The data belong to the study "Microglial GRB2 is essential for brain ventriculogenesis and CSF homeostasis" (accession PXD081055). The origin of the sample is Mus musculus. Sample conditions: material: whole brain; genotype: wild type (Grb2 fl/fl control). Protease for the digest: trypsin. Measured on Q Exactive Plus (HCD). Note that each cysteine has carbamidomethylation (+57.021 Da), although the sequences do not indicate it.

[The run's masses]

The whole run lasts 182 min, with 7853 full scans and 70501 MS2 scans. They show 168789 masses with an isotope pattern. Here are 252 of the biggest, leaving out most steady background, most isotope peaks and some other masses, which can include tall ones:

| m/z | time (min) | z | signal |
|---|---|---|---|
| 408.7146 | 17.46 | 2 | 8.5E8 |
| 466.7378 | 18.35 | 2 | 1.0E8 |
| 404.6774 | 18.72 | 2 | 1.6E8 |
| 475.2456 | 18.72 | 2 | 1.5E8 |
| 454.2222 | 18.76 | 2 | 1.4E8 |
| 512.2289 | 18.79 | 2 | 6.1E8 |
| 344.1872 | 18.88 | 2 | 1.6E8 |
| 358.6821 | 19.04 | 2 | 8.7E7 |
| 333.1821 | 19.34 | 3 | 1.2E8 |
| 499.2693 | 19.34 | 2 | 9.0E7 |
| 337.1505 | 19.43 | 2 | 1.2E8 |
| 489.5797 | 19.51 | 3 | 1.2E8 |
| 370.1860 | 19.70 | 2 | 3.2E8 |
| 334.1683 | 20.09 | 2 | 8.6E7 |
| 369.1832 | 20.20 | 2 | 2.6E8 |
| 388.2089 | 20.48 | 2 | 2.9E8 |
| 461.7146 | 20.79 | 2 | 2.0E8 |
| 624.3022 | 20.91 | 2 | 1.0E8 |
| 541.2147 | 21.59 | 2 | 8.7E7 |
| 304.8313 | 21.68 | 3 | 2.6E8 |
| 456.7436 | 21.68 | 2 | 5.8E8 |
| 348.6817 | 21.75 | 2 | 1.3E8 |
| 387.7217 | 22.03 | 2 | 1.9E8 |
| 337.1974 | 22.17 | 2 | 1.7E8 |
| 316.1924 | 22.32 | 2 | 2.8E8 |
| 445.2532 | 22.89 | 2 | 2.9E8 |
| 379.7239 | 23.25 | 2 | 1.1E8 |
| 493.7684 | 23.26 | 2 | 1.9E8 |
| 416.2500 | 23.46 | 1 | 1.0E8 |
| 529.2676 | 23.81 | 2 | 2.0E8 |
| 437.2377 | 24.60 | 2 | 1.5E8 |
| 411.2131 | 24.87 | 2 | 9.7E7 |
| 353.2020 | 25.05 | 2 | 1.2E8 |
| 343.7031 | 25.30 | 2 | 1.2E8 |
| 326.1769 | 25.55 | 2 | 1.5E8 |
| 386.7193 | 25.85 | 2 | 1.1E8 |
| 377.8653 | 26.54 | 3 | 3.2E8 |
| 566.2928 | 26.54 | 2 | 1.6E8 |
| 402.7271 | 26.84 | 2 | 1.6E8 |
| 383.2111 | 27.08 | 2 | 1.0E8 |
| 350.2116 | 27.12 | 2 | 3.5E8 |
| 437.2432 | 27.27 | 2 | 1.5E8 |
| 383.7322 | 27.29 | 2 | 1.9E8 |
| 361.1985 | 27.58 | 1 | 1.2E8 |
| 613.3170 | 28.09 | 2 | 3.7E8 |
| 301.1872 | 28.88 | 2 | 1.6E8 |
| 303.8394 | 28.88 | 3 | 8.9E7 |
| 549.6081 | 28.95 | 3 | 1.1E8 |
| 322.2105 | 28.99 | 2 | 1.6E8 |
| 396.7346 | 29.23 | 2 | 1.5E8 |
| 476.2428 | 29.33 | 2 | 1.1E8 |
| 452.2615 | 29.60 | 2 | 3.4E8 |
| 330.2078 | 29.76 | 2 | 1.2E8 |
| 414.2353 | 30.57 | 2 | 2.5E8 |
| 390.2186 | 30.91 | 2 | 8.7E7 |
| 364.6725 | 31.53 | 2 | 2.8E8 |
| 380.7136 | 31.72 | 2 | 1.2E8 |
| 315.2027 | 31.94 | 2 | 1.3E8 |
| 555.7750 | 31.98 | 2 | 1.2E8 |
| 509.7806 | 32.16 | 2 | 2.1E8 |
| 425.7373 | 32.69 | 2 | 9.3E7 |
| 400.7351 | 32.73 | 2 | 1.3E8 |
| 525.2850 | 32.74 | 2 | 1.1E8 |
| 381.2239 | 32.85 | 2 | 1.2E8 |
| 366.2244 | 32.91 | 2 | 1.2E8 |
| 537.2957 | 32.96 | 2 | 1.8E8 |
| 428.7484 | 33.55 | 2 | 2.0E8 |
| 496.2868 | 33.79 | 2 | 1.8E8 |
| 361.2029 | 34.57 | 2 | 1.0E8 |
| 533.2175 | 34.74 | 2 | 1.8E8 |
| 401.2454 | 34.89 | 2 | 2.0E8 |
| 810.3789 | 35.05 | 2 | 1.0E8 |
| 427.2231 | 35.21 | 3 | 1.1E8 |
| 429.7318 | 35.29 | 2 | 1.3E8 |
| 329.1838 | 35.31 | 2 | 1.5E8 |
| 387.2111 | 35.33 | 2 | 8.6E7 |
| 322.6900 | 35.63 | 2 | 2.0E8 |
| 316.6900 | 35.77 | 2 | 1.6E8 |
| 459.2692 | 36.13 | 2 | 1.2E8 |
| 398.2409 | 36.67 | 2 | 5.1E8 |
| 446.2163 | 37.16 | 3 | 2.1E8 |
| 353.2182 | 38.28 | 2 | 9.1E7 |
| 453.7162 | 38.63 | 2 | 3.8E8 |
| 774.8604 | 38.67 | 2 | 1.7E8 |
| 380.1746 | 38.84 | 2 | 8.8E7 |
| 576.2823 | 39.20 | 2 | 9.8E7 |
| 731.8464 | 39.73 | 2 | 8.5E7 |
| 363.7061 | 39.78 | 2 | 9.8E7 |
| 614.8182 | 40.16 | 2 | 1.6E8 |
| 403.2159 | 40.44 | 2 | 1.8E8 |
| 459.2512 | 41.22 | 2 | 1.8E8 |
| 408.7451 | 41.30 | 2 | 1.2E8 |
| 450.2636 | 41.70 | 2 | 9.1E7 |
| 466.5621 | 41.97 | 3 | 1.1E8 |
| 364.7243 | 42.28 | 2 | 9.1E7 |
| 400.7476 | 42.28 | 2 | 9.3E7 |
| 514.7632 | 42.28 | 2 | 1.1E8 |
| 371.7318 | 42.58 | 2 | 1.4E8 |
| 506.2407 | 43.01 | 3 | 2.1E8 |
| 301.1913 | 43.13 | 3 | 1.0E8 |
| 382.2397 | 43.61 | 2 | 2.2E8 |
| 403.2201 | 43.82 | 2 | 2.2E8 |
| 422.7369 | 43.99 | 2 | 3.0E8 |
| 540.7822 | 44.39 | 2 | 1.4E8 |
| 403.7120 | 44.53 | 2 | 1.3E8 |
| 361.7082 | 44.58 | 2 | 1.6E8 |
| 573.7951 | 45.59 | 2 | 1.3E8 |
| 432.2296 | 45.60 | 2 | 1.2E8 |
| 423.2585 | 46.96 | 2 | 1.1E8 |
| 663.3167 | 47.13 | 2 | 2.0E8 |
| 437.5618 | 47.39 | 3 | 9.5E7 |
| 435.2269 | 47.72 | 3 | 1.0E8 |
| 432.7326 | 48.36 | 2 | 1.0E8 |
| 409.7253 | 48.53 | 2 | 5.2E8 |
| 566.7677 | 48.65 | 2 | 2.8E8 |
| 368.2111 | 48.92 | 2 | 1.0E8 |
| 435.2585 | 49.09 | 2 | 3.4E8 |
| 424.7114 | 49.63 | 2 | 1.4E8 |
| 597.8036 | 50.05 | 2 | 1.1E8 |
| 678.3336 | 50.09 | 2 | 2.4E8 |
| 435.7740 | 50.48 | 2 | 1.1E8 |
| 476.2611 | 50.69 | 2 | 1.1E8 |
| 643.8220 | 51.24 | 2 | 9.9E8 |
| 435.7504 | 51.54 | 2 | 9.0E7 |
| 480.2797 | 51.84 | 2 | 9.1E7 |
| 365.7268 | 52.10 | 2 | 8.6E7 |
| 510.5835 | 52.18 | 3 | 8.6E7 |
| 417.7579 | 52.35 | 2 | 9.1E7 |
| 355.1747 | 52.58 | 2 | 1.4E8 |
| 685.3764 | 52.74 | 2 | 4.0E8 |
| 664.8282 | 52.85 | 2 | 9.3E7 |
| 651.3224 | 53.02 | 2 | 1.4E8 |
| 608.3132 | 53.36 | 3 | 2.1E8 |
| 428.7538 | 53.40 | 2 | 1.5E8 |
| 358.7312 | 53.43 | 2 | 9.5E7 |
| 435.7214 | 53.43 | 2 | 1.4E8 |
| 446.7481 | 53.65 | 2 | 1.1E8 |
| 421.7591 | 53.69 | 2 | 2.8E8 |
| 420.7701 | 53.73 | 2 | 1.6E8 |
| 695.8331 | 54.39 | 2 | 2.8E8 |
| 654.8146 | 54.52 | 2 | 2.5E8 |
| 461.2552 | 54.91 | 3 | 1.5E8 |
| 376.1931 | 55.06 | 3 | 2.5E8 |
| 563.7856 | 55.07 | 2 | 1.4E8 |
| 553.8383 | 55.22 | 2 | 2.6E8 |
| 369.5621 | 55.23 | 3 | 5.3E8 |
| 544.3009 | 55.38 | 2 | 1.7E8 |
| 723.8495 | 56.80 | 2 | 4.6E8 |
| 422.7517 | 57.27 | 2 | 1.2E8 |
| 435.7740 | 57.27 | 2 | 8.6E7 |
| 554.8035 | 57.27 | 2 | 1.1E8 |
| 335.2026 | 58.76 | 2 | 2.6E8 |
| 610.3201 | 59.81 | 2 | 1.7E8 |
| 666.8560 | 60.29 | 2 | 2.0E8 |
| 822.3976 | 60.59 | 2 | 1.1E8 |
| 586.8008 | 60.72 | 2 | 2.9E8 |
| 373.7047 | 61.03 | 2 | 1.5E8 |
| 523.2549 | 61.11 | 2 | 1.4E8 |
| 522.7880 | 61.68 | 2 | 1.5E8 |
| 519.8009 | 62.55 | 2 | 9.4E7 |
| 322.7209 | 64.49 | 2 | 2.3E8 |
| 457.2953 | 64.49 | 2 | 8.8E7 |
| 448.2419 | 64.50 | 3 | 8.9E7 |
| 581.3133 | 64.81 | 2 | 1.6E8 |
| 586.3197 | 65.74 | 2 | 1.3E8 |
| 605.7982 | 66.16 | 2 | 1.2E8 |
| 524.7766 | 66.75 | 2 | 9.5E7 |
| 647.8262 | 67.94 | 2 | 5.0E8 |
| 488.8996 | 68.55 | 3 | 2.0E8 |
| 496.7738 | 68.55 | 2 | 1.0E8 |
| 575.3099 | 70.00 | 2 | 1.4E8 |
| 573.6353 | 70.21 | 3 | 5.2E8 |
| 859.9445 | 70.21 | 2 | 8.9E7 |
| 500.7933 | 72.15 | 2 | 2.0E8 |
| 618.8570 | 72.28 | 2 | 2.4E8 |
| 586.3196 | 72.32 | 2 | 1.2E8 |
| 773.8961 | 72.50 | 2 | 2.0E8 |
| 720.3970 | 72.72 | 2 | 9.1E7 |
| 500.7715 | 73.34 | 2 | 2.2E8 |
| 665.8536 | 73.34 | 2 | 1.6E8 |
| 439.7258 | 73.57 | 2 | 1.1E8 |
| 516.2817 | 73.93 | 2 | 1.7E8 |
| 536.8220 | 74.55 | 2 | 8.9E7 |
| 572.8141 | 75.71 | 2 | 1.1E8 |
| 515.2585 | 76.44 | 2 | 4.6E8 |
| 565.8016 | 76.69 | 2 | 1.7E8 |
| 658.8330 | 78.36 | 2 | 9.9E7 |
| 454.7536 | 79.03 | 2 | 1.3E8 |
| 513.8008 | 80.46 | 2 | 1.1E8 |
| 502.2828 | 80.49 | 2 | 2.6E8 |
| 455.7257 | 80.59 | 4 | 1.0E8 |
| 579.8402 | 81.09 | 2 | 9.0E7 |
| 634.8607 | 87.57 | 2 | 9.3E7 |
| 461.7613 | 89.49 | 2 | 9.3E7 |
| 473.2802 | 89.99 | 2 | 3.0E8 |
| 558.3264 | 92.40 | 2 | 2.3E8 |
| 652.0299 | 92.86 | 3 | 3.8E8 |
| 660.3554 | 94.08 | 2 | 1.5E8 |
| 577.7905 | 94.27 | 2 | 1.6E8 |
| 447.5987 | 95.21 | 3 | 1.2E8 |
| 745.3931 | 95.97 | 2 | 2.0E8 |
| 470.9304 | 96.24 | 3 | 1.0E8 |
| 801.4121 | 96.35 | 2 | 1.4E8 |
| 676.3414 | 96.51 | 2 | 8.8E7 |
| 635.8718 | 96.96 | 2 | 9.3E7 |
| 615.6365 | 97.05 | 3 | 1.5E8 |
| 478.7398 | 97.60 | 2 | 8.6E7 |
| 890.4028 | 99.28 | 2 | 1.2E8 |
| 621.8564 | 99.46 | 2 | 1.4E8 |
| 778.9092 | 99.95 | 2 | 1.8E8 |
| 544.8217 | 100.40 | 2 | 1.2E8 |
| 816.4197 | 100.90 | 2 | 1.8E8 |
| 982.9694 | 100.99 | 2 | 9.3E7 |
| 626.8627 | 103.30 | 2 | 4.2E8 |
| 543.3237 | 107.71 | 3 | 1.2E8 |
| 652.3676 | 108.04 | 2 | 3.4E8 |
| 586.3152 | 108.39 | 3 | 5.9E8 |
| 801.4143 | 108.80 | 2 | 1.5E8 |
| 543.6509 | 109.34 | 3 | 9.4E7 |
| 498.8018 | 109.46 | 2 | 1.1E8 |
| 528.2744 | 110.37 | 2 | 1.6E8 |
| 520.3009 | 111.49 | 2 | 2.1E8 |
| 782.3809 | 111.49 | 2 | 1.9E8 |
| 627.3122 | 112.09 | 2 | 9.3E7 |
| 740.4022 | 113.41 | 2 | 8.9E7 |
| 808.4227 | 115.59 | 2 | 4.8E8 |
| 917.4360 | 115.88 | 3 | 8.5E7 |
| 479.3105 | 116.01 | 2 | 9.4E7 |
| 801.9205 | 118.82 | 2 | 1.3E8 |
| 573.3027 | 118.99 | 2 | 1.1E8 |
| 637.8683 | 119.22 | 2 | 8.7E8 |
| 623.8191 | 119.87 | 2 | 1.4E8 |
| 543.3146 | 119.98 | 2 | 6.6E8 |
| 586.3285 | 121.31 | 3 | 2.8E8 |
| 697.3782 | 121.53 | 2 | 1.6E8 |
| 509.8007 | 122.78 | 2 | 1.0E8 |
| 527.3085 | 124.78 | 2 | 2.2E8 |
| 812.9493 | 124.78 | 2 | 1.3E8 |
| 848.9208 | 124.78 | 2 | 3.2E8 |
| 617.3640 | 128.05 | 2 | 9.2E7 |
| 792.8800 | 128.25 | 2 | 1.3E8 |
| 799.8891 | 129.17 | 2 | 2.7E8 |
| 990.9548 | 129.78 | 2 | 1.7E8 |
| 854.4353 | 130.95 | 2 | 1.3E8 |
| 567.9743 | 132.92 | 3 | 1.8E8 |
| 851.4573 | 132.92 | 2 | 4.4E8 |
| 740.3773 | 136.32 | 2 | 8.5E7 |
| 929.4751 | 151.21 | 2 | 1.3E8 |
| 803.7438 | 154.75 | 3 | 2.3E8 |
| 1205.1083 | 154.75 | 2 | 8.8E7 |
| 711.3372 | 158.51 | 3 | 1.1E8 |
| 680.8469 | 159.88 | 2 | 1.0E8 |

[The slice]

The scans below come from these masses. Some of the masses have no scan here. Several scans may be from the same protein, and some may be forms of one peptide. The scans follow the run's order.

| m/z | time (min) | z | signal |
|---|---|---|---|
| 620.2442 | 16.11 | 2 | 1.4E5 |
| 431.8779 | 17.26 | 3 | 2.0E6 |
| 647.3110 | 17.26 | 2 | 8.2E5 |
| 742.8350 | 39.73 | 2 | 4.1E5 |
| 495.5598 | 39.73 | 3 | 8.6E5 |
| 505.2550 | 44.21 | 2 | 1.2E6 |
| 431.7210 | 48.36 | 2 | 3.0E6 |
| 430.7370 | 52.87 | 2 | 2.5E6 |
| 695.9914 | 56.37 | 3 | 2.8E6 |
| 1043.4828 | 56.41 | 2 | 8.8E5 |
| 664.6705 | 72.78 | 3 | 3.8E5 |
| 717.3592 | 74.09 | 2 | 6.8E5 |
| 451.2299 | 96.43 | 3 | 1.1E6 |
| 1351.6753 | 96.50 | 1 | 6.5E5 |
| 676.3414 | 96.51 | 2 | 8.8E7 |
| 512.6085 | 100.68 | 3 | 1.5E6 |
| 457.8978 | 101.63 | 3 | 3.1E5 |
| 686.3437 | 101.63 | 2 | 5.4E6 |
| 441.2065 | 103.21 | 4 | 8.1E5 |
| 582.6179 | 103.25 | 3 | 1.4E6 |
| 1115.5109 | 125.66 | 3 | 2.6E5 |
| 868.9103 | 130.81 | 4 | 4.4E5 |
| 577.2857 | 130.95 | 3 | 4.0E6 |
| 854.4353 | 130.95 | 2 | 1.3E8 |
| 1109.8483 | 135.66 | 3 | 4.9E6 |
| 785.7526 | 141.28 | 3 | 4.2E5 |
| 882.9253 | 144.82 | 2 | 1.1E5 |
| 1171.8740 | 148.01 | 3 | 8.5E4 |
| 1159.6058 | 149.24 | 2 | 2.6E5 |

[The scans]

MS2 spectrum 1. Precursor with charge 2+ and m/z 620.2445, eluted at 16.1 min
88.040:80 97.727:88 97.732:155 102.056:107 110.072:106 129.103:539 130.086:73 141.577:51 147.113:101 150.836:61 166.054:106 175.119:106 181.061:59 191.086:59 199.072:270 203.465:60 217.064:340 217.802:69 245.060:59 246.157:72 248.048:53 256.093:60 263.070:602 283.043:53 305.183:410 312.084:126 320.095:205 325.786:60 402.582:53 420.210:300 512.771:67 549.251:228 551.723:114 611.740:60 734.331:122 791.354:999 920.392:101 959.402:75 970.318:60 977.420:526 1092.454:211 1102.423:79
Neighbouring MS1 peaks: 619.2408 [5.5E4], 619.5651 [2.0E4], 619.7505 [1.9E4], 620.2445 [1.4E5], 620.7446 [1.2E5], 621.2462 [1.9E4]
Candidates:
1) M(ox)DGEGNAEDGTK 99%
From: Sodium channel regulatory subunit beta-2 (Scn2b, Q56A07)
Peaks accounted for:
147.113 → y1
305.183 → y3
420.210 → y4
549.251 → y5
734.331 → y7
791.354 → y8
920.392 → y9
977.420 → y10
1092.454 → y11
263.070 → b2
320.095 → b3
129.103 → y1-H2O
130.086 → y1-NH3
959.402 → y10-H2O
199.072 → b2-CH4SO
245.060 → b2-H2O
256.093 → b3-CH4SO
88.040 → immonium D
102.056 → immonium E

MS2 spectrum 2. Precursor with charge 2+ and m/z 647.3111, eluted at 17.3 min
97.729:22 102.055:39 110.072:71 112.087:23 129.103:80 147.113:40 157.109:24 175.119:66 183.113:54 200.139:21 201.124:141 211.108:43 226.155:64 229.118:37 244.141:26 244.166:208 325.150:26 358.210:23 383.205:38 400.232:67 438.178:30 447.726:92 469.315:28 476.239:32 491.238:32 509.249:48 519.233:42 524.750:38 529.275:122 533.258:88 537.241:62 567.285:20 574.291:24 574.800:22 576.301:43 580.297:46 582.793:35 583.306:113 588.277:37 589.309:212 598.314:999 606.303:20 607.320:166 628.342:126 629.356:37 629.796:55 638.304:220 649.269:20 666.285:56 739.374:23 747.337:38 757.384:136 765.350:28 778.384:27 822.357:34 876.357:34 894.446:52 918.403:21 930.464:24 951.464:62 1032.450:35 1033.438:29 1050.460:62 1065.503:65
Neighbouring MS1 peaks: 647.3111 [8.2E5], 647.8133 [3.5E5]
Candidates:
1) EVNGHEVGNNPK 99%
From: Protein PALS2 (Pals2, Q9JLB0)
Peaks accounted for:
147.113 → y1
244.166 → y2
358.210 → y3
529.275 → y5
628.342 → y6
757.384 → y7
894.446 → y8
447.726 → y8++
951.464 → y9
476.239 → y9++
1065.503 → y10
533.258 → y10++
582.793 → y11++
229.118 → b2
537.241 → b5
666.285 → b6
765.350 → b7
1050.460 → b10
129.103 → y1-H2O
226.155 → y2-H2O
739.374 → y7-H2O
524.750 → y10-NH3++
211.108 → b2-H2O
325.150 → b3-H2O
519.233 → b5-H2O
747.337 → b7-H2O
918.403 → b9-H2O
1032.450 → b10-H2O
1033.438 → b10-NH3
102.055 → a1
201.124 → a2
509.249 → a5
638.304 → p-H2O++
110.072 → immonium H

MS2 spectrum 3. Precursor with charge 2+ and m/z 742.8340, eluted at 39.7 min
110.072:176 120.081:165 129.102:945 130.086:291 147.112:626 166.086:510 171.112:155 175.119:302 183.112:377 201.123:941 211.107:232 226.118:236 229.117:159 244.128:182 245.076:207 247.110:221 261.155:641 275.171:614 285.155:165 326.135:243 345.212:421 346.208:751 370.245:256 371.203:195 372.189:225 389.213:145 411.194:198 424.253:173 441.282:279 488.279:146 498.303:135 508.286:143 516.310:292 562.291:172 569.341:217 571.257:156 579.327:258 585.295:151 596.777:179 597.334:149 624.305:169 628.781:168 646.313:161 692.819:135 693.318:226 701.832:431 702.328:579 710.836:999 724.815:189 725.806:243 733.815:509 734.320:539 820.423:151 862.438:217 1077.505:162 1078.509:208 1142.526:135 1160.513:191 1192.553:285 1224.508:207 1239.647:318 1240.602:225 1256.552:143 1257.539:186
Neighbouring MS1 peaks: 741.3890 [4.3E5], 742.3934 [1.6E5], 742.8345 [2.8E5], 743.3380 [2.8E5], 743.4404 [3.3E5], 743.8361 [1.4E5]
Candidates:
1) EVDEQM(ox)LNVQNK + a sodium ion in place of a proton (+21.982 Da) (site open) 90%
From: Tubulin beta-2A chain (Tubb2a, Q7TMM9) (or a close relative)
Peaks accounted for:
147.112 → y1
261.155 → y2
389.213 → y3
488.279 → y4
862.438 → y7
1256.552 → y10
628.781 → y10++
229.117 → b2
1224.508 → b10
129.102 → y1-H2O
130.086 → y1-NH3
244.128 → y2-NH3
371.203 → y3-H2O
372.189 → y3-NH3
585.295 → y5-NH3
1192.553 → y10-CH4SO
596.777 → y10-CH4SO++
211.107 → b2-H2O
1160.513 → b10-CH4SO
201.123 → a2
710.836 → p-CH4SO++
734.320 → p-NH3++

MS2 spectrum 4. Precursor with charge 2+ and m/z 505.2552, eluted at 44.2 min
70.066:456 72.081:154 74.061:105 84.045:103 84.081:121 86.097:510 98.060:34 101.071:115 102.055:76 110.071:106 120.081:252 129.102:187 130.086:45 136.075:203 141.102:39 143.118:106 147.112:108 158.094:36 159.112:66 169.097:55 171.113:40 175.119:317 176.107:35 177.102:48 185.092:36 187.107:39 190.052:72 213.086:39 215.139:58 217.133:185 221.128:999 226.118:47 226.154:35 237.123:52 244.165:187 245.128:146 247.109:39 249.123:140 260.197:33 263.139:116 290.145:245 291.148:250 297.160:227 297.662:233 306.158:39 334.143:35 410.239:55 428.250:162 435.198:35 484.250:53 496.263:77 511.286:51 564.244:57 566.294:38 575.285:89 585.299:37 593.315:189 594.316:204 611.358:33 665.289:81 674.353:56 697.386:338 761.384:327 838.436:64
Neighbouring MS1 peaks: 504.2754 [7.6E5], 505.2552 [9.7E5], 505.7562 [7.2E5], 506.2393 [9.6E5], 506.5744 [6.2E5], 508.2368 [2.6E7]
Candidates:
1) TFSVM(ox)PSPK 99%
From: Tubulin beta-2A chain (Tubb2a, Q7TMM9) (or a close relative)
Peaks accounted for:
147.112 → y1
244.165 → y2
428.250 → y4
575.285 → y5
674.353 → y6
761.384 → y7
249.123 → b2
129.102 → y1-H2O
130.086 → y1-NH3
226.154 → y2-H2O
410.239 → y4-H2O
511.286 → y5-CH4SO
697.386 → y7-CH4SO
564.244 → b5-H2O
74.061 → a1
221.128 → a2
334.143 → internal SVM(ox)
70.066 → immonium P
72.081 → immonium V
84.081 → immonium K-NH3
120.081 → immonium F

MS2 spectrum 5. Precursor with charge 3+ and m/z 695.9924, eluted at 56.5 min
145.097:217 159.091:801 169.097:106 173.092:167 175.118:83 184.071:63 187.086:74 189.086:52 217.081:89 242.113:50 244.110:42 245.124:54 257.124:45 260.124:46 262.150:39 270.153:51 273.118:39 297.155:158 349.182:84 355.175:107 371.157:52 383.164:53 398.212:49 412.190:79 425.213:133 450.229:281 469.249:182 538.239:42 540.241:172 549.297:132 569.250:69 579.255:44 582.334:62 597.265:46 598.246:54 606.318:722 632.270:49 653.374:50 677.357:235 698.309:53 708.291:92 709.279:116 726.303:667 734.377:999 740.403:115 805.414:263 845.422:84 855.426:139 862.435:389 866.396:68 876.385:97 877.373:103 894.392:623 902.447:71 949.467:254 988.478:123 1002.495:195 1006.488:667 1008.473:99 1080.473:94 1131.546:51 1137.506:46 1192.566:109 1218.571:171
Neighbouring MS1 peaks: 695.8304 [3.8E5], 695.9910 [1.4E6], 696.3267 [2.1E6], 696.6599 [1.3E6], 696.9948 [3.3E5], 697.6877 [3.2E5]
Candidates:
1) PAQQDGEPAWGSGAGAGVTSSR 99%
From: Reticulon-1 (Rtn1, Q8K0T0)
Peaks accounted for:
175.118 → y1
262.150 → y2
349.182 → y3
450.229 → y4
549.297 → y5
606.318 → y6
677.357 → y7
734.377 → y8
805.414 → y9
862.435 → y10
949.467 → y11
1006.488 → y12
1192.566 → y13
169.097 → b2
297.155 → b3
425.213 → b4
540.241 → b5
597.265 → b6
726.303 → b7
894.392 → b9
1080.473 → b10
245.124 → y2-NH3
988.478 → y12-H2O
579.255 → b6-H2O
708.291 → b7-H2O
709.279 → b7-NH3
876.385 → b9-H2O
877.373 → b9-NH3
698.309 → a7
866.396 → a9
189.086 → internal TS
257.124 → internal QQ
273.118 → internal GSGA
355.175 → internal PAW
159.091 → immonium W

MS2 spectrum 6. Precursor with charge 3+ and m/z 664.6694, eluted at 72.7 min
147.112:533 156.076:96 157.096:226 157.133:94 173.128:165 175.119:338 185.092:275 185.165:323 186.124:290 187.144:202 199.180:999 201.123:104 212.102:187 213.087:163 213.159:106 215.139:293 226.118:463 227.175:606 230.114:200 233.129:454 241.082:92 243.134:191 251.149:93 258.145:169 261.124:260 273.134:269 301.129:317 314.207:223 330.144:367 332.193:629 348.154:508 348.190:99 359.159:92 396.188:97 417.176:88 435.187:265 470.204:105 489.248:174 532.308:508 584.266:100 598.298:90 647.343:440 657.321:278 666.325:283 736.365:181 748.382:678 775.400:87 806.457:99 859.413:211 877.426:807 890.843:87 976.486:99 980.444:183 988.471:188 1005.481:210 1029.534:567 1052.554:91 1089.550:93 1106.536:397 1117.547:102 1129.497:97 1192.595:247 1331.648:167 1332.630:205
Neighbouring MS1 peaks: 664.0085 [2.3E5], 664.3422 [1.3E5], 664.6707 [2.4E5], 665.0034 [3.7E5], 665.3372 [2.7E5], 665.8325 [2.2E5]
Candidates:
1) LLSPYSPQTQETDSIGQK 99%
From: Disco-interacting protein 2 homolog B (Dip2b, Q3UH60)
Peaks accounted for:
147.112 → y1
332.193 → y3
532.308 → y5
748.382 → y7
877.426 → y8
1005.481 → y9
1106.536 → y10
1331.648 → y12
666.325 → y12++
227.175 → b2
314.207 → b3
258.145 → y2-NH3
859.413 → y8-H2O
657.321 → y12-H2O++
199.180 → a2
157.096 → internal SP-CO
173.128 → internal LS-CO
185.092 → internal SP
201.123 → internal LS
212.102 → internal QT-H2O
226.118 → internal PQ
230.114 → internal QT
233.129 → internal PY-CO
261.124 → internal PY
330.144 → internal SPY-H2O
348.154 → internal SPY
359.159 → internal TQE
435.187 → internal SPYS
584.266 → internal PQTQE

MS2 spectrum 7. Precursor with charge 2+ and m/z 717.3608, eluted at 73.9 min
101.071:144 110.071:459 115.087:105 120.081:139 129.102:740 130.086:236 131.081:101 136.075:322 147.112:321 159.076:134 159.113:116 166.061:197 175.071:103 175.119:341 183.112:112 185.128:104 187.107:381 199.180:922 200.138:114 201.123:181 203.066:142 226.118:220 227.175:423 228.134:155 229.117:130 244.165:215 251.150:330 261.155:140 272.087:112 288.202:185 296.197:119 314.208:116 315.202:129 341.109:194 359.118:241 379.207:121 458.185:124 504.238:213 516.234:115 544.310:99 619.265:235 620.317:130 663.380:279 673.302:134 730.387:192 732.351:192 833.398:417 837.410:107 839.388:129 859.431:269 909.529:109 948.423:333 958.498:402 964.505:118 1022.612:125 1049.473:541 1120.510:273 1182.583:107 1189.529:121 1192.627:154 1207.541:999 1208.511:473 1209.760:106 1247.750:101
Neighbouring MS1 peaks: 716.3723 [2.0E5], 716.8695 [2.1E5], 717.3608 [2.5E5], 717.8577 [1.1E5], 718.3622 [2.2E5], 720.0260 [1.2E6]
Candidates:
1) LLSATDTLDEAER 99%
From: Acetylcholinesterase (Ache, P21836)
Peaks accounted for:
175.119 → y1
504.238 → y4
619.265 → y5
732.351 → y6
833.398 → y7
948.423 → y8
1049.473 → y9
1120.510 → y10
1207.541 → y11
227.175 → b2
314.208 → b3
516.234 → y9-H2O++
1189.529 → y11-H2O
296.197 → b3-H2O
199.180 → a2

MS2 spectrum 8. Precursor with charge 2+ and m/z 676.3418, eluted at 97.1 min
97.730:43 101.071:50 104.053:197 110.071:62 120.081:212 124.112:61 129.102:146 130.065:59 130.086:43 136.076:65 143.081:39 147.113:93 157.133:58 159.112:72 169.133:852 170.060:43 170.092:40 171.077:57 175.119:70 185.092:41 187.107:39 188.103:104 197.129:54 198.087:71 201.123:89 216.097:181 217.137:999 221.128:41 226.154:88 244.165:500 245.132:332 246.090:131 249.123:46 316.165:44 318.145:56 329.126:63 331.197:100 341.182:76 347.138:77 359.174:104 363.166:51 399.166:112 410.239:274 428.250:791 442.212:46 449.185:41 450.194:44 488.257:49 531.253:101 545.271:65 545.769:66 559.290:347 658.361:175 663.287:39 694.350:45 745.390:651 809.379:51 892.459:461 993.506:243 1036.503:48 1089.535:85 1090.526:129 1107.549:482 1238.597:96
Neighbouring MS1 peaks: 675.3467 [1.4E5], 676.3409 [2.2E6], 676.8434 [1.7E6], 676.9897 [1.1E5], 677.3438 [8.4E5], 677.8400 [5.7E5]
Compared with scan 4, the neutral mass is about 342.17 Da heavier. Shared peaks include that scan's y1, y2 and y4.
Candidates:
1) IMNTFSVMPSPK 99%
From: Tubulin beta-2A chain (Tubb2a, Q7TMM9) (or a close relative)
Peaks accounted for:
147.113 → y1
244.165 → y2
331.197 → y3
428.250 → y4
559.290 → y5
658.361 → y6
745.390 → y7
892.459 → y8
993.506 → y9
1107.549 → y10
1238.597 → y11
245.132 → b2
359.174 → b3
129.102 → y1-H2O
130.086 → y1-NH3
226.154 → y2-H2O
410.239 → y4-H2O
488.257 → y9-H2O++
1089.535 → y10-H2O
545.271 → y10-H2O++
545.769 → y10-NH3++
442.212 → b4-H2O
217.137 → a2
159.112 → internal SV-CO
185.092 → internal PS
187.107 → internal SV
188.103 → internal NT-CO
198.087 → internal NT-H2O
216.097 → internal NT
221.128 → internal TF-CO
246.090 → internal MN
249.123 → internal TF
318.145 → internal SVM
329.126 → internal MNT-H2O
347.138 → internal MNT
363.166 → internal NTF
450.194 → internal NTFS
104.053 → immonium M
120.081 → immonium F

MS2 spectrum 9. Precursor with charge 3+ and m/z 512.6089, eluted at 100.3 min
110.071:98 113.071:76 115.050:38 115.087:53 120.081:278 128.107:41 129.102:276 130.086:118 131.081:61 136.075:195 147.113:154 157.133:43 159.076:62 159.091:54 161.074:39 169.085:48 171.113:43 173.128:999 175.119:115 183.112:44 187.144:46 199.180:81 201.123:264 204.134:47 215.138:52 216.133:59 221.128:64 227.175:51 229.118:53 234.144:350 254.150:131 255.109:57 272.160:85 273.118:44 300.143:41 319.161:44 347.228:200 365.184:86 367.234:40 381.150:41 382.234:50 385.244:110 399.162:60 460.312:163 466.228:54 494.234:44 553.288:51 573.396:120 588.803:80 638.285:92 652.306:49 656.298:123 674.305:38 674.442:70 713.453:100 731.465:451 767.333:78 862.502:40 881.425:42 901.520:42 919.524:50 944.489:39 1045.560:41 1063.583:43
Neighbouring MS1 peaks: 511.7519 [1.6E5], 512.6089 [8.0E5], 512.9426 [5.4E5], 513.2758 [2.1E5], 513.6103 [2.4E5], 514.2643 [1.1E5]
Candidates:
1) SLGGGTGSGMGTLLISK 99%
From: Tubulin beta-2A chain (Tubb2a, Q7TMM9) (or a close relative)
Peaks accounted for:
147.113 → y1
234.144 → y2
347.228 → y3
460.312 → y4
573.396 → y5
674.442 → y6
731.465 → y7
862.502 → y8
919.524 → y9
1063.583 → y11
201.123 → b2
674.305 → b9
129.102 → y1-H2O
130.086 → y1-NH3
216.133 → y2-H2O
713.453 → y7-H2O
901.520 → y9-H2O
1045.560 → y11-H2O
183.112 → b2-H2O
656.298 → b9-H2O
173.128 → a2
115.050 → internal GG
131.081 → internal GT-CO
159.076 → internal GT
171.113 → internal LG
187.144 → internal TL-CO
199.180 → internal LL-CO
215.138 → internal TL
227.175 → internal LL
254.150 → internal GTL-H2O
272.160 → internal GTL
273.118 → internal GGGT
385.244 → internal GTLL

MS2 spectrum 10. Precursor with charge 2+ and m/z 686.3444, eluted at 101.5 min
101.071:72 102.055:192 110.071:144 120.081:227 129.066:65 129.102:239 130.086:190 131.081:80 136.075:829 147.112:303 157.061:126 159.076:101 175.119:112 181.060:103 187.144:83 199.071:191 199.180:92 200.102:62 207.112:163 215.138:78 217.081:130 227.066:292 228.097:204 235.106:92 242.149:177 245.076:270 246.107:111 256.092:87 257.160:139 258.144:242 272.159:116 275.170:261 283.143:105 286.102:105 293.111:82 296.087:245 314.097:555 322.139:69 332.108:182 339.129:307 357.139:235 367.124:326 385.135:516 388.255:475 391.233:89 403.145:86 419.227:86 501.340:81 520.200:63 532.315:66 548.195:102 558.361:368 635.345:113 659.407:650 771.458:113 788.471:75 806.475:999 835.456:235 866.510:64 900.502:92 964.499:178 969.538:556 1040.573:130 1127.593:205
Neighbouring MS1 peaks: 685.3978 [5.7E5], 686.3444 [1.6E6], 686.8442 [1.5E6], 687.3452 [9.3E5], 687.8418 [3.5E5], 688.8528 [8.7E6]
Candidates:
1) EDSAYFTGILQK 99%
From: Reticulon-1 (Rtn1, Q8K0T0)
Peaks accounted for:
147.112 → y1
275.170 → y2
388.255 → y3
501.340 → y4
558.361 → y5
659.407 → y6
806.475 → y7
969.538 → y8
1040.573 → y9
245.076 → b2
332.108 → b3
403.145 → b4
129.102 → y1-H2O
130.086 → y1-NH3
257.160 → y2-H2O
258.144 → y2-NH3
788.471 → y7-H2O
227.066 → b2-H2O
314.097 → b3-H2O
385.135 → b4-H2O
548.195 → b5-H2O
102.055 → a1
217.081 → a2
131.081 → internal SA-CO
159.076 → internal SA
207.112 → internal AY-CO
235.106 → internal AY
242.149 → internal LQ
272.159 → internal TGI
322.139 → internal SAY
419.227 → internal FTGI
101.071 → immonium Q
120.081 → immonium F
136.075 → immonium Y

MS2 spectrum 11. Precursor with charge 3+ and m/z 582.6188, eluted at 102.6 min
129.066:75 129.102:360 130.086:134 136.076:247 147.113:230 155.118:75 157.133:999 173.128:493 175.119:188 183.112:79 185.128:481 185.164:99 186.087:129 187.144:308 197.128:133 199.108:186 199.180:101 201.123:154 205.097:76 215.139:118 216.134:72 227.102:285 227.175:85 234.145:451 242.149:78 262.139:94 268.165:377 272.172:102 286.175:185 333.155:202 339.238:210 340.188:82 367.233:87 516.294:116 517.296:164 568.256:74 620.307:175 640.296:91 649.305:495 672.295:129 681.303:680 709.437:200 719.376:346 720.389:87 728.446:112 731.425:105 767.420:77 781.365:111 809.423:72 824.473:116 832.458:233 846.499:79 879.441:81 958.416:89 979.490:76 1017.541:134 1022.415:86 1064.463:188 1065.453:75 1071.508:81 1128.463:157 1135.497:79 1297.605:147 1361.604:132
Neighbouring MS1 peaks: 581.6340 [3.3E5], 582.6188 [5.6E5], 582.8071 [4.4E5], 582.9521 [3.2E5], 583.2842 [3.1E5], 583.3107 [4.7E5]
Candidates:
1) ALTVPELTQQM(ox)FDSK, carrying a sodium ion in place of a proton (+21.982 Da) at an undetermined site 90%
From: Tubulin beta-2A chain (Tubb2a, Q7TMM9) (or a close relative)
Peaks accounted for:
147.113 → y1
234.145 → y2
1022.415 → y8
1135.497 → y9
568.256 → y9++
1361.604 → y11
681.303 → y11++
781.365 → y13++
185.128 → b2
286.175 → b3
129.102 → y1-H2O
130.086 → y1-NH3
216.134 → y2-H2O
958.416 → y8-CH4SO
1071.508 → y9-CH4SO
1297.605 → y11-CH4SO
649.305 → y11-CH4SO++
672.295 → y11-H2O++
268.165 → b3-H2O
367.233 → b4-H2O
157.133 → a2
340.188 → internal PEL

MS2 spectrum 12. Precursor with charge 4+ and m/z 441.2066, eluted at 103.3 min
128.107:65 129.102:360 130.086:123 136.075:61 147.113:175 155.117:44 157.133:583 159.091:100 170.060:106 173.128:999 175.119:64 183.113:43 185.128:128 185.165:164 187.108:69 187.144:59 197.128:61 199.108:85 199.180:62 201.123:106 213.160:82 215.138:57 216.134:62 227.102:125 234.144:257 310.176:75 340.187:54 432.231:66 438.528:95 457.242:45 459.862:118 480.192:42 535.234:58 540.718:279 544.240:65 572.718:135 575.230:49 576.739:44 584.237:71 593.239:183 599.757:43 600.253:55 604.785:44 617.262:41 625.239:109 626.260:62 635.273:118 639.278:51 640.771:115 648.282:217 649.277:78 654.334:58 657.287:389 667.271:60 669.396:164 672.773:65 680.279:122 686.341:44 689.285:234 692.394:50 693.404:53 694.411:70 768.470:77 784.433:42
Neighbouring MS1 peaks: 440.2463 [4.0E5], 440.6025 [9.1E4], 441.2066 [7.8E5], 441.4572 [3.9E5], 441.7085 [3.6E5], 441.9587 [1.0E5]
Candidates:
1) ALTVPELTQQM(ox)FDSK, carrying a calcium ion in place of two protons (+37.947 Da) at an undetermined site 40%
From: Tubulin beta-2A chain (Tubb2a, Q7TMM9) (or a close relative), if the peptide is right
Peaks accounted for:
147.113 → y1
234.144 → y2
689.285 → y11++
185.128 → b2
129.102 → y1-H2O
130.086 → y1-NH3
216.134 → y2-H2O
657.287 → y11-CH4SO++
680.279 → y11-H2O++
157.133 → a2

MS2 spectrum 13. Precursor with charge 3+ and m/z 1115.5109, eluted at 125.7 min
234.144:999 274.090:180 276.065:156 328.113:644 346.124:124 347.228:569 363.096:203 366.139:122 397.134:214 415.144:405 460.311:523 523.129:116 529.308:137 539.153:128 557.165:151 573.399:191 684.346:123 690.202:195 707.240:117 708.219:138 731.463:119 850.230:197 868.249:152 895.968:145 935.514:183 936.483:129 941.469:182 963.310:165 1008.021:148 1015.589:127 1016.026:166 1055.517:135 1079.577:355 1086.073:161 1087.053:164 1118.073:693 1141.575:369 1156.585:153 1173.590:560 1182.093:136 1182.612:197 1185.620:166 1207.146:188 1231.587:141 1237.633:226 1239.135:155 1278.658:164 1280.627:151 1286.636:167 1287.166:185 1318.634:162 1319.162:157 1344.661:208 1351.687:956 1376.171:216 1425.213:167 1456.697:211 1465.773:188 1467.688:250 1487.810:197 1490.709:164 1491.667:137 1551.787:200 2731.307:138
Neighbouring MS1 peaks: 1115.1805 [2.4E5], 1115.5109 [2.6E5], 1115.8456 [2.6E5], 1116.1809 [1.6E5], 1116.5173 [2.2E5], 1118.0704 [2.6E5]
Candidates:
1) ESESCDCLQGFQLTHSLGGGTGSGM(ox)GTLLISK at M+1 65%
2) ESESCDCLQ(deam)GFQLTHSLGGGTGSGM(ox)GTLLISK 20%
From: Tubulin beta-2A chain (Tubb2a, Q7TMM9) (or a close relative)
Peaks accounted for (best match):
234.144 → y2
347.228 → y3
460.311 → y4
573.399 → y5
731.463 → y7
935.514 → y9
1079.577 → y11
1237.633 → y13
1351.687 → y15
1551.787 → y17
1016.026 → y21++
1118.073 → y23++
1182.093 → y24++
1376.171 → y27++
346.124 → b3
708.219 → b6
868.249 → b7
1487.810 → y17-CH4SO
1086.073 → y23-CH4SO++
1173.590 → y24-NH3++
1490.709 → y29-H2O++
328.113 → b3-H2O
415.144 → b4-H2O
690.202 → b6-H2O
850.230 → b7-H2O
963.310 → b8-H2O
276.065 → internal CD
363.096 → internal SCD
523.129 → internal SCDC

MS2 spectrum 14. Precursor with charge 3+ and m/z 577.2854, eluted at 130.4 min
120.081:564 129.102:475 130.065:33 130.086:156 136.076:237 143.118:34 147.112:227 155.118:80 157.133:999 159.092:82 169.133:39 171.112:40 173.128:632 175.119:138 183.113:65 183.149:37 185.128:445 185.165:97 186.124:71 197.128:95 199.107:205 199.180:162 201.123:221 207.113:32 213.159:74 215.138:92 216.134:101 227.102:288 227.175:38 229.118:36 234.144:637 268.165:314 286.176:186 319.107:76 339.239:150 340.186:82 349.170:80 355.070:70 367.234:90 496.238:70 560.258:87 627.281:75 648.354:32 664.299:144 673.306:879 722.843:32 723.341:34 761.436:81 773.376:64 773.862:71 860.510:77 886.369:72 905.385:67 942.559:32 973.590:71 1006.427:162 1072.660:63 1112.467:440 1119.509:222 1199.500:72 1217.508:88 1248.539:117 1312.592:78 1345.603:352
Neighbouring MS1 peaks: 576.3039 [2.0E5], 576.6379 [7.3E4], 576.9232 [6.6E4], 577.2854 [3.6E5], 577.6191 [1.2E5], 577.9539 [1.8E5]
Candidates: not identified

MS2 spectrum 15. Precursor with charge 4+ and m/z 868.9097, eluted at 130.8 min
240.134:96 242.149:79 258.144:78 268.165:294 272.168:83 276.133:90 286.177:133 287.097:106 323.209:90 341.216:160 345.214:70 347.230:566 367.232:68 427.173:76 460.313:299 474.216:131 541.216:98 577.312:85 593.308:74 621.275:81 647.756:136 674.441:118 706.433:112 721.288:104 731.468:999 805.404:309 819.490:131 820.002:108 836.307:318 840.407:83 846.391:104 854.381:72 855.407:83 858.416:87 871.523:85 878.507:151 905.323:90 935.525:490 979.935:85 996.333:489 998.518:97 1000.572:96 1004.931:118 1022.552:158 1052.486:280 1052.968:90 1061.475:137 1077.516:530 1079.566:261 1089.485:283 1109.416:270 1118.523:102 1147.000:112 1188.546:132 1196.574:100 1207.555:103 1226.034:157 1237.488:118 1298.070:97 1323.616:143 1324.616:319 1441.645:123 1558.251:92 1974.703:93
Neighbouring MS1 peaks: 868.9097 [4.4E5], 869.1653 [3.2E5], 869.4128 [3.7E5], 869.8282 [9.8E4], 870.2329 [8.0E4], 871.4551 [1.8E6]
Against scan 9, this peptide measures about 1936.80 Da heavier. Shared peaks include scan 9's y3, y4, y6 and y7.
Candidates:
1) KESESCDCLQGFQ(deam)LTHSLGGGTGSGM(ox)GTLLISK 65%
2) KESESCDCLQGFQLTHSLGGGTGSGM(ox)GTLLISK at M+1 20%
From: Tubulin beta-2A chain (Tubb2a, Q7TMM9) (or a close relative)
Peaks accounted for (best match):
347.230 → y3
460.313 → y4
674.441 → y6
731.468 → y7
878.507 → y8
935.525 → y9
1022.552 → y10
1079.566 → y11
258.144 → b2
474.216 → b4
721.288 → b6
836.307 → b7
996.333 → b8
1109.416 → b9
1237.488 → b10
647.756 → b11++
1004.931 → b17++
1061.475 → b18++
1147.000 → b21++
1226.034 → b23++
1298.070 → b25++
871.523 → y9-CH4SO
240.134 → b2-H2O
1052.968 → b18-NH3++
242.149 → internal LQ

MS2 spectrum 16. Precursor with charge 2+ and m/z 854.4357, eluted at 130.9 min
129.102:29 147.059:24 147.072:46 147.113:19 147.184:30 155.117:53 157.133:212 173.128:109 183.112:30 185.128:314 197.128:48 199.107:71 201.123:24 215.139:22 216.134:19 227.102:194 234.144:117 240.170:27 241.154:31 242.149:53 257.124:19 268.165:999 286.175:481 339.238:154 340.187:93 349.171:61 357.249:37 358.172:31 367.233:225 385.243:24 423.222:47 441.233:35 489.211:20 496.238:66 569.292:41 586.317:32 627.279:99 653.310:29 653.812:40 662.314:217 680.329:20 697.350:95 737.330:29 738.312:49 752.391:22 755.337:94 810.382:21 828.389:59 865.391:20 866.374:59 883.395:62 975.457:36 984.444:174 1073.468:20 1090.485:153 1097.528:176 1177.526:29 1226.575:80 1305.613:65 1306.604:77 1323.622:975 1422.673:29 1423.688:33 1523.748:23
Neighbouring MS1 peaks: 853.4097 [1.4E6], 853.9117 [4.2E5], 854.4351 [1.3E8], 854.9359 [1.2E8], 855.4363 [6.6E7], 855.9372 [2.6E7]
Relative to scan 11, the neutral mass is about 37.98 Da lighter. The peaks in common include that scan's b2, b3, y1 and y2. Shifted by that mass, divided by the ion's charge: scan 11's y8 to 984.444, y9 to 1097.528, y11 to 1323.622, y11++ to 662.314.
Candidates:
1) ALTVPELTQQMFDSK 99%
From: Tubulin beta-2A chain (Tubb2a, Q7TMM9) (or a close relative)
Peaks accounted for:
147.113 → y1
234.144 → y2
349.171 → y3
496.238 → y4
627.279 → y5
755.337 → y6
883.395 → y7
984.444 → y8
1097.528 → y9
1226.575 → y10
1323.622 → y11
662.314 → y11++
1523.748 → y13
185.128 → b2
286.175 → b3
385.243 → b4
129.102 → y1-H2O
216.134 → y2-H2O
737.330 → y6-H2O
738.312 → y6-NH3
865.391 → y7-H2O
866.374 → y7-NH3
1305.613 → y11-H2O
1306.604 → y11-NH3
653.310 → y11-H2O++
268.165 → b3-H2O
367.233 → b4-H2O
157.133 → a2
357.249 → a4
173.128 → internal TV-CO
183.112 → internal TV-H2O
197.128 → internal VP
199.107 → internal PE-CO
201.123 → internal TV
215.139 → internal LT
227.102 → internal PE
257.124 → internal QQ
340.187 → internal PEL
358.172 → internal TQQ
441.233 → internal PELT
489.211 → internal TQQM
569.292 → internal PELTQ
697.350 → internal PELTQQ
653.812 → y11-H2O++ 13C

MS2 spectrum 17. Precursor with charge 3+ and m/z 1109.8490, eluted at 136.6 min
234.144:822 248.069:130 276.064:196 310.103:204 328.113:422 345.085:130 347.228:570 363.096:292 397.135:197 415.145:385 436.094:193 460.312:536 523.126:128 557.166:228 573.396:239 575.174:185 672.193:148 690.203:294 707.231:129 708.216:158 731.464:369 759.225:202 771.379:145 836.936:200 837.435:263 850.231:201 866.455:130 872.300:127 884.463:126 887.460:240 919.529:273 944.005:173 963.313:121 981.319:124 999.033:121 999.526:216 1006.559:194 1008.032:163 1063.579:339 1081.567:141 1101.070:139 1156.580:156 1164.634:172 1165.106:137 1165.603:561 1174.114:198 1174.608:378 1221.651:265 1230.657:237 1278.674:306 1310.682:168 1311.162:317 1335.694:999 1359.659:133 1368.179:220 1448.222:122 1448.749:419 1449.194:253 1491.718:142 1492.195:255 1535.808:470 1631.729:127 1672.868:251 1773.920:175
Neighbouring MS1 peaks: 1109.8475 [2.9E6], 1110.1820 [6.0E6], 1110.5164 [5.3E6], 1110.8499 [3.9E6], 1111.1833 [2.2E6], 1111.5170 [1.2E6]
Against scan 9, this peptide measures about 1791.72 Da heavier. The peaks in common include that scan's y2, y3, y4, y5, y7, y9 and y11.
Candidates:
1) ESESCDCLQGFQLTHSLGGGTGSGMGTLLISK 99%
From: Tubulin beta-2A chain (Tubb2a, Q7TMM9) (or a close relative)
Peaks accounted for:
234.144 → y2
347.228 → y3
460.312 → y4
573.396 → y5
731.464 → y7
919.529 → y9
1006.559 → y10
1063.579 → y11
1164.634 → y12
1221.651 → y13
1278.674 → y14
1335.694 → y15
1535.808 → y17
1672.868 → y18
836.936 → y18++
1773.920 → y19
887.460 → y19++
944.005 → y20++
1008.032 → y21++
1081.567 → y22++
1174.114 → y24++
1230.657 → y25++
1368.179 → y27++
1491.718 → y29++
708.216 → b6
981.319 → b8
999.033 → y21-H2O++
999.526 → y21-NH3++
1101.070 → y23-H2O++
1165.106 → y24-H2O++
1165.603 → y24-NH3++
1359.659 → y27-NH3++
328.113 → b3-H2O
415.145 → b4-H2O
575.174 → b5-H2O
690.203 → b6-H2O
850.231 → b7-H2O
963.313 → b8-H2O
248.069 → internal SC
276.064 → internal CD
345.085 → internal SCD-H2O
363.096 → internal SCD
436.094 → internal CDC
523.126 → internal SCDC
837.435 → y18++ 13C
1174.608 → y24++ 13C

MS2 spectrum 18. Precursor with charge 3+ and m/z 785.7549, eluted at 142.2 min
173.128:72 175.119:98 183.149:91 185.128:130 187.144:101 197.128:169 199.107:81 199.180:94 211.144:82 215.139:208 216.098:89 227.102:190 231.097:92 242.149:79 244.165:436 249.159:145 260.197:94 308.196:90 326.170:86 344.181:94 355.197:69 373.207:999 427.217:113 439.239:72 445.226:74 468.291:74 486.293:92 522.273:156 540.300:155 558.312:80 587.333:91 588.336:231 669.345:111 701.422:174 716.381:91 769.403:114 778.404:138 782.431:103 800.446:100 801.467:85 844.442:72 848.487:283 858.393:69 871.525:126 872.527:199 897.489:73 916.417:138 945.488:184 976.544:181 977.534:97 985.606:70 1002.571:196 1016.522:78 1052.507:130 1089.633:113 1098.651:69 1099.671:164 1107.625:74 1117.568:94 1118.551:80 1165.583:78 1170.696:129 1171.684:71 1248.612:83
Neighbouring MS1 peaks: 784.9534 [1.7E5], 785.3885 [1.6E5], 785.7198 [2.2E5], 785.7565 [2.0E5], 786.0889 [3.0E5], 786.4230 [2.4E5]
Candidates:
1) ITLTEIEPPLMTATQETIPEK 90%
From: Reticulon-1 (Rtn1, Q8K0T0)
Peaks accounted for:
373.207 → y3
486.293 → y4
587.333 → y5
716.381 → y6
844.442 → y7
945.488 → y8
1016.522 → y9
1117.568 → y10
1248.612 → y11
778.404 → y14++
215.139 → b2
558.312 → b5
800.446 → b7
897.489 → b8
1107.625 → b10
355.197 → y3-H2O
769.403 → y14-H2O++
197.128 → b2-H2O
540.300 → b5-H2O
782.431 → b7-H2O
187.144 → a2
183.149 → internal PL-CO
199.107 → internal EP-CO
211.144 → internal PL
227.102 → internal EP
231.097 → internal TE
308.196 → internal PPL
326.170 → internal LTE-H2O
344.181 → internal LTE
439.239 → internal PPLM
445.226 → internal TLTE
Another precursor seems to contribute: VAMQDATAQMAM(ox)LQFISSGLPK, 3+, precursor 785.39. Ions: y2 244.165, y6 588.336, y7 701.422, y8 848.487, b9 916.417, y9 976.544, y10 1089.633

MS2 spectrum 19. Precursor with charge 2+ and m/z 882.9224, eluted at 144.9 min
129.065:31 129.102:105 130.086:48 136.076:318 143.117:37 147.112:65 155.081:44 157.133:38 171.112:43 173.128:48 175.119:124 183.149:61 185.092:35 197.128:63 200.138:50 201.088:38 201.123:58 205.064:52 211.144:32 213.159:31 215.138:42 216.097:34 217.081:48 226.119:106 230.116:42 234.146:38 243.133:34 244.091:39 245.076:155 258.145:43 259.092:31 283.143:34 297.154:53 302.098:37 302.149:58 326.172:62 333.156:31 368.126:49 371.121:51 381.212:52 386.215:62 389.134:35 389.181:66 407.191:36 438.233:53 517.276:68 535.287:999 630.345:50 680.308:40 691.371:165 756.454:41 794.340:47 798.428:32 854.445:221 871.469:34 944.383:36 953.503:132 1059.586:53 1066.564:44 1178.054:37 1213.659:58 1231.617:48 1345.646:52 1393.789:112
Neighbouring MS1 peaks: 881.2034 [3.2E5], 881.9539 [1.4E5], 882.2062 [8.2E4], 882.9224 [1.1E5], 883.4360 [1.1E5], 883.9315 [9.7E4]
Candidates:
1) DEGSYFLVYGVPGFSK 90%
From: Acetylcholinesterase (Ache, P21836)
Peaks accounted for:
147.112 → y1
234.146 → y2
381.212 → y3
438.233 → y4
535.287 → y5
691.371 → y7
854.445 → y8
953.503 → y9
1213.659 → y11
245.076 → b2
302.098 → b3
389.134 → b4
129.102 → y1-H2O
130.086 → y1-NH3
517.276 → y5-H2O
371.121 → b4-H2O
794.340 → b7-H2O
217.081 → a2
155.081 → internal PG
197.128 → internal VP
213.159 → internal LV
302.149 → internal PGF
389.181 → internal PGFS
136.076 → immonium Y

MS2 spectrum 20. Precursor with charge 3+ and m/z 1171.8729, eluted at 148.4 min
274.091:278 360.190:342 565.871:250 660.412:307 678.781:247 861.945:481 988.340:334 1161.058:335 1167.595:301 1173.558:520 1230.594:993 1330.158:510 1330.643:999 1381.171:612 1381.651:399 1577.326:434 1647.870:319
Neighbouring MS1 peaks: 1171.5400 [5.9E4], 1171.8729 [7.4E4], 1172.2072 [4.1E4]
Candidates:
1) DGEGACYTSLISDVCYPPREDSAYFTGILQ(deam)K 35%
2) DGEGACYTSLISDVCYPPREDSAYFTGILQK at M+1 15%
From: Reticulon-1 (Rtn1, Q8K0T0), if the peptide is right
Peaks accounted for (best match):
861.945 → y15++
1230.594 → y21++
1330.643 → y23++
1381.171 → y24++

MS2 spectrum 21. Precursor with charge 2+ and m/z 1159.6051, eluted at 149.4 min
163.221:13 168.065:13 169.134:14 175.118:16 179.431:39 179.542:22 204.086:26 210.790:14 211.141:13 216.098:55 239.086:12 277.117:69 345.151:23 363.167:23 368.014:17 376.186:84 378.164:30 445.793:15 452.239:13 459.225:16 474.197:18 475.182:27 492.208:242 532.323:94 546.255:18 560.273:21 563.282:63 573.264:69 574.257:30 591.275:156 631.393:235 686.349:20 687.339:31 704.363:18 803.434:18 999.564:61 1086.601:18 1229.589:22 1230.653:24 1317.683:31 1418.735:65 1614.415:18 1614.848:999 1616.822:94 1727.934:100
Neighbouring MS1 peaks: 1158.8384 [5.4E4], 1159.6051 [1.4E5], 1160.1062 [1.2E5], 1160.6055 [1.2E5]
Candidates:
1) NTFEVIPVTSSGSPVGDVPFIR 99%
From: Disco-interacting protein 2 homolog B (Dip2b, Q3UH60)
Peaks accounted for:
175.118 → y1
532.323 → y4
631.393 → y5
803.434 → y7
999.564 → y9
1086.601 → y10
1230.653 → y12
1317.683 → y13
1418.735 → y14
1614.848 → y16
1727.934 → y17
216.098 → b2
363.167 → b3
492.208 → b4
591.275 → b5
704.363 → b6
345.151 → b3-H2O
474.197 → b4-H2O
475.182 → b4-NH3
573.264 → b5-H2O
574.257 → b5-NH3
686.349 → b6-H2O
687.339 → b6-NH3
563.282 → a5
277.117 → internal FE
376.186 → internal FEV
378.164 → internal TFE
459.225 → internal DVPF

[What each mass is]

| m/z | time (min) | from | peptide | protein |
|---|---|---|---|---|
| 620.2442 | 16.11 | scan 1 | M(ox)DGEGNAEDGTK | Scn2b |
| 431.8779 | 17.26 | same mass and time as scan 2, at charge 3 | EVNGHEVGNNPK | Pals2 |
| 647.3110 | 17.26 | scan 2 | EVNGHEVGNNPK | Pals2 |
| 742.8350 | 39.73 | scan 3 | EVDEQM(ox)LNVQNK + a sodium ion in place of a proton (+21.982 Da) (site open) | Tubb2a (or a close relative) |
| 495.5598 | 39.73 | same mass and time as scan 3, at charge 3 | EVDEQM(ox)LNVQNK and a sodium ion in place of a proton (+21.982 Da), position not fixed by the fragments | Tubb2a (or a close relative) |
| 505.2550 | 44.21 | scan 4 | TFSVM(ox)PSPK | Tubb2a (or a close relative) |
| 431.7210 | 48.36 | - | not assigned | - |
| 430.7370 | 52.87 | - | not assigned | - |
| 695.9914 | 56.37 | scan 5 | PAQQDGEPAWGSGAGAGVTSSR | Rtn1 |
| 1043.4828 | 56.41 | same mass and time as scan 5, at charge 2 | PAQQDGEPAWGSGAGAGVTSSR | Rtn1 |
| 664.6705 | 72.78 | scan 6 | LLSPYSPQTQETDSIGQK | Dip2b |
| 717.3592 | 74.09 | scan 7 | LLSATDTLDEAER | Ache |
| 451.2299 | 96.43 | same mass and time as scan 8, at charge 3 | IMNTFSVMPSPK | Tubb2a (or a close relative) |
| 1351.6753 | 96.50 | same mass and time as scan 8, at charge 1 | IMNTFSVMPSPK | Tubb2a (or a close relative) |
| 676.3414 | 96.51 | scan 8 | IMNTFSVMPSPK | Tubb2a (or a close relative) |
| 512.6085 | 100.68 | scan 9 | SLGGGTGSGMGTLLISK | Tubb2a (or a close relative) |
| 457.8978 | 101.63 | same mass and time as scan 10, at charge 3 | EDSAYFTGILQK | Rtn1 |
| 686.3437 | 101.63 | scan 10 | EDSAYFTGILQK | Rtn1 |
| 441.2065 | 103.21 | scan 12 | ALTVPELTQQM(ox)FDSK + a calcium ion in place of two protons (+37.947 Da) (site open) (only a guess) | Tubb2a (or a close relative), if the peptide is right |
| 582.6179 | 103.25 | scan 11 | ALTVPELTQQM(ox)FDSK with a sodium ion in place of a proton (+21.982 Da) (unlocalised) | Tubb2a (or a close relative) |
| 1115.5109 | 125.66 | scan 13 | ESESCDCLQGFQLTHSLGGGTGSGM(ox)GTLLISK at M+1 (uncertain) | Tubb2a (or a close relative) |
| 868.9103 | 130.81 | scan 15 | KESESCDCLQGFQ(deam)LTHSLGGGTGSGM(ox)GTLLISK (uncertain) | Tubb2a (or a close relative) |
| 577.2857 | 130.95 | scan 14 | not assigned | - |
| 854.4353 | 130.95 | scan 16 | ALTVPELTQQMFDSK | Tubb2a (or a close relative) |
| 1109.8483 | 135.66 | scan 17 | ESESCDCLQGFQLTHSLGGGTGSGMGTLLISK | Tubb2a (or a close relative) |
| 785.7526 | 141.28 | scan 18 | ITLTEIEPPLMTATQETIPEK | Rtn1 |
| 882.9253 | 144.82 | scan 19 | DEGSYFLVYGVPGFSK | Ache |
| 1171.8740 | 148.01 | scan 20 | DGEGACYTSLISDVCYPPREDSAYFTGILQ(deam)K (only a guess) | Rtn1, if the peptide is right |
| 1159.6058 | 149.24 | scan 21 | NTFEVIPVTSSGSPVGDVPFIR | Dip2b |

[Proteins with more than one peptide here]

- Scans 3, 4, 8, 9, 11, 13, 15, 16 and 17: 7 peptides of Tubulin beta-2A chain (Tubb2a, Q7TMM9). These scans cover residues 122-154, 163-174, 283-297 and 325-336 of its 445 residues. Each could also come from a close relative. Scan 12 may belong here too.
- Scans 5, 10 and 18: 3 peptides of Reticulon-1 (Rtn1, Q8K0T0). These scans cover residues 40-61, 118-129 and 283-303 of its 780 residues. Scan 20 may belong here too.
- Scans 6 and 21: 2 peptides of Disco-interacting protein 2 homolog B (Dip2b, Q3UH60). These scans cover residues 48-65 and 770-791 of its 1574 residues.
- Scans 7 and 19: 2 peptides of Acetylcholinesterase (Ache, P21836). These scans cover residues 364-379 and 570-582 of its 614 residues.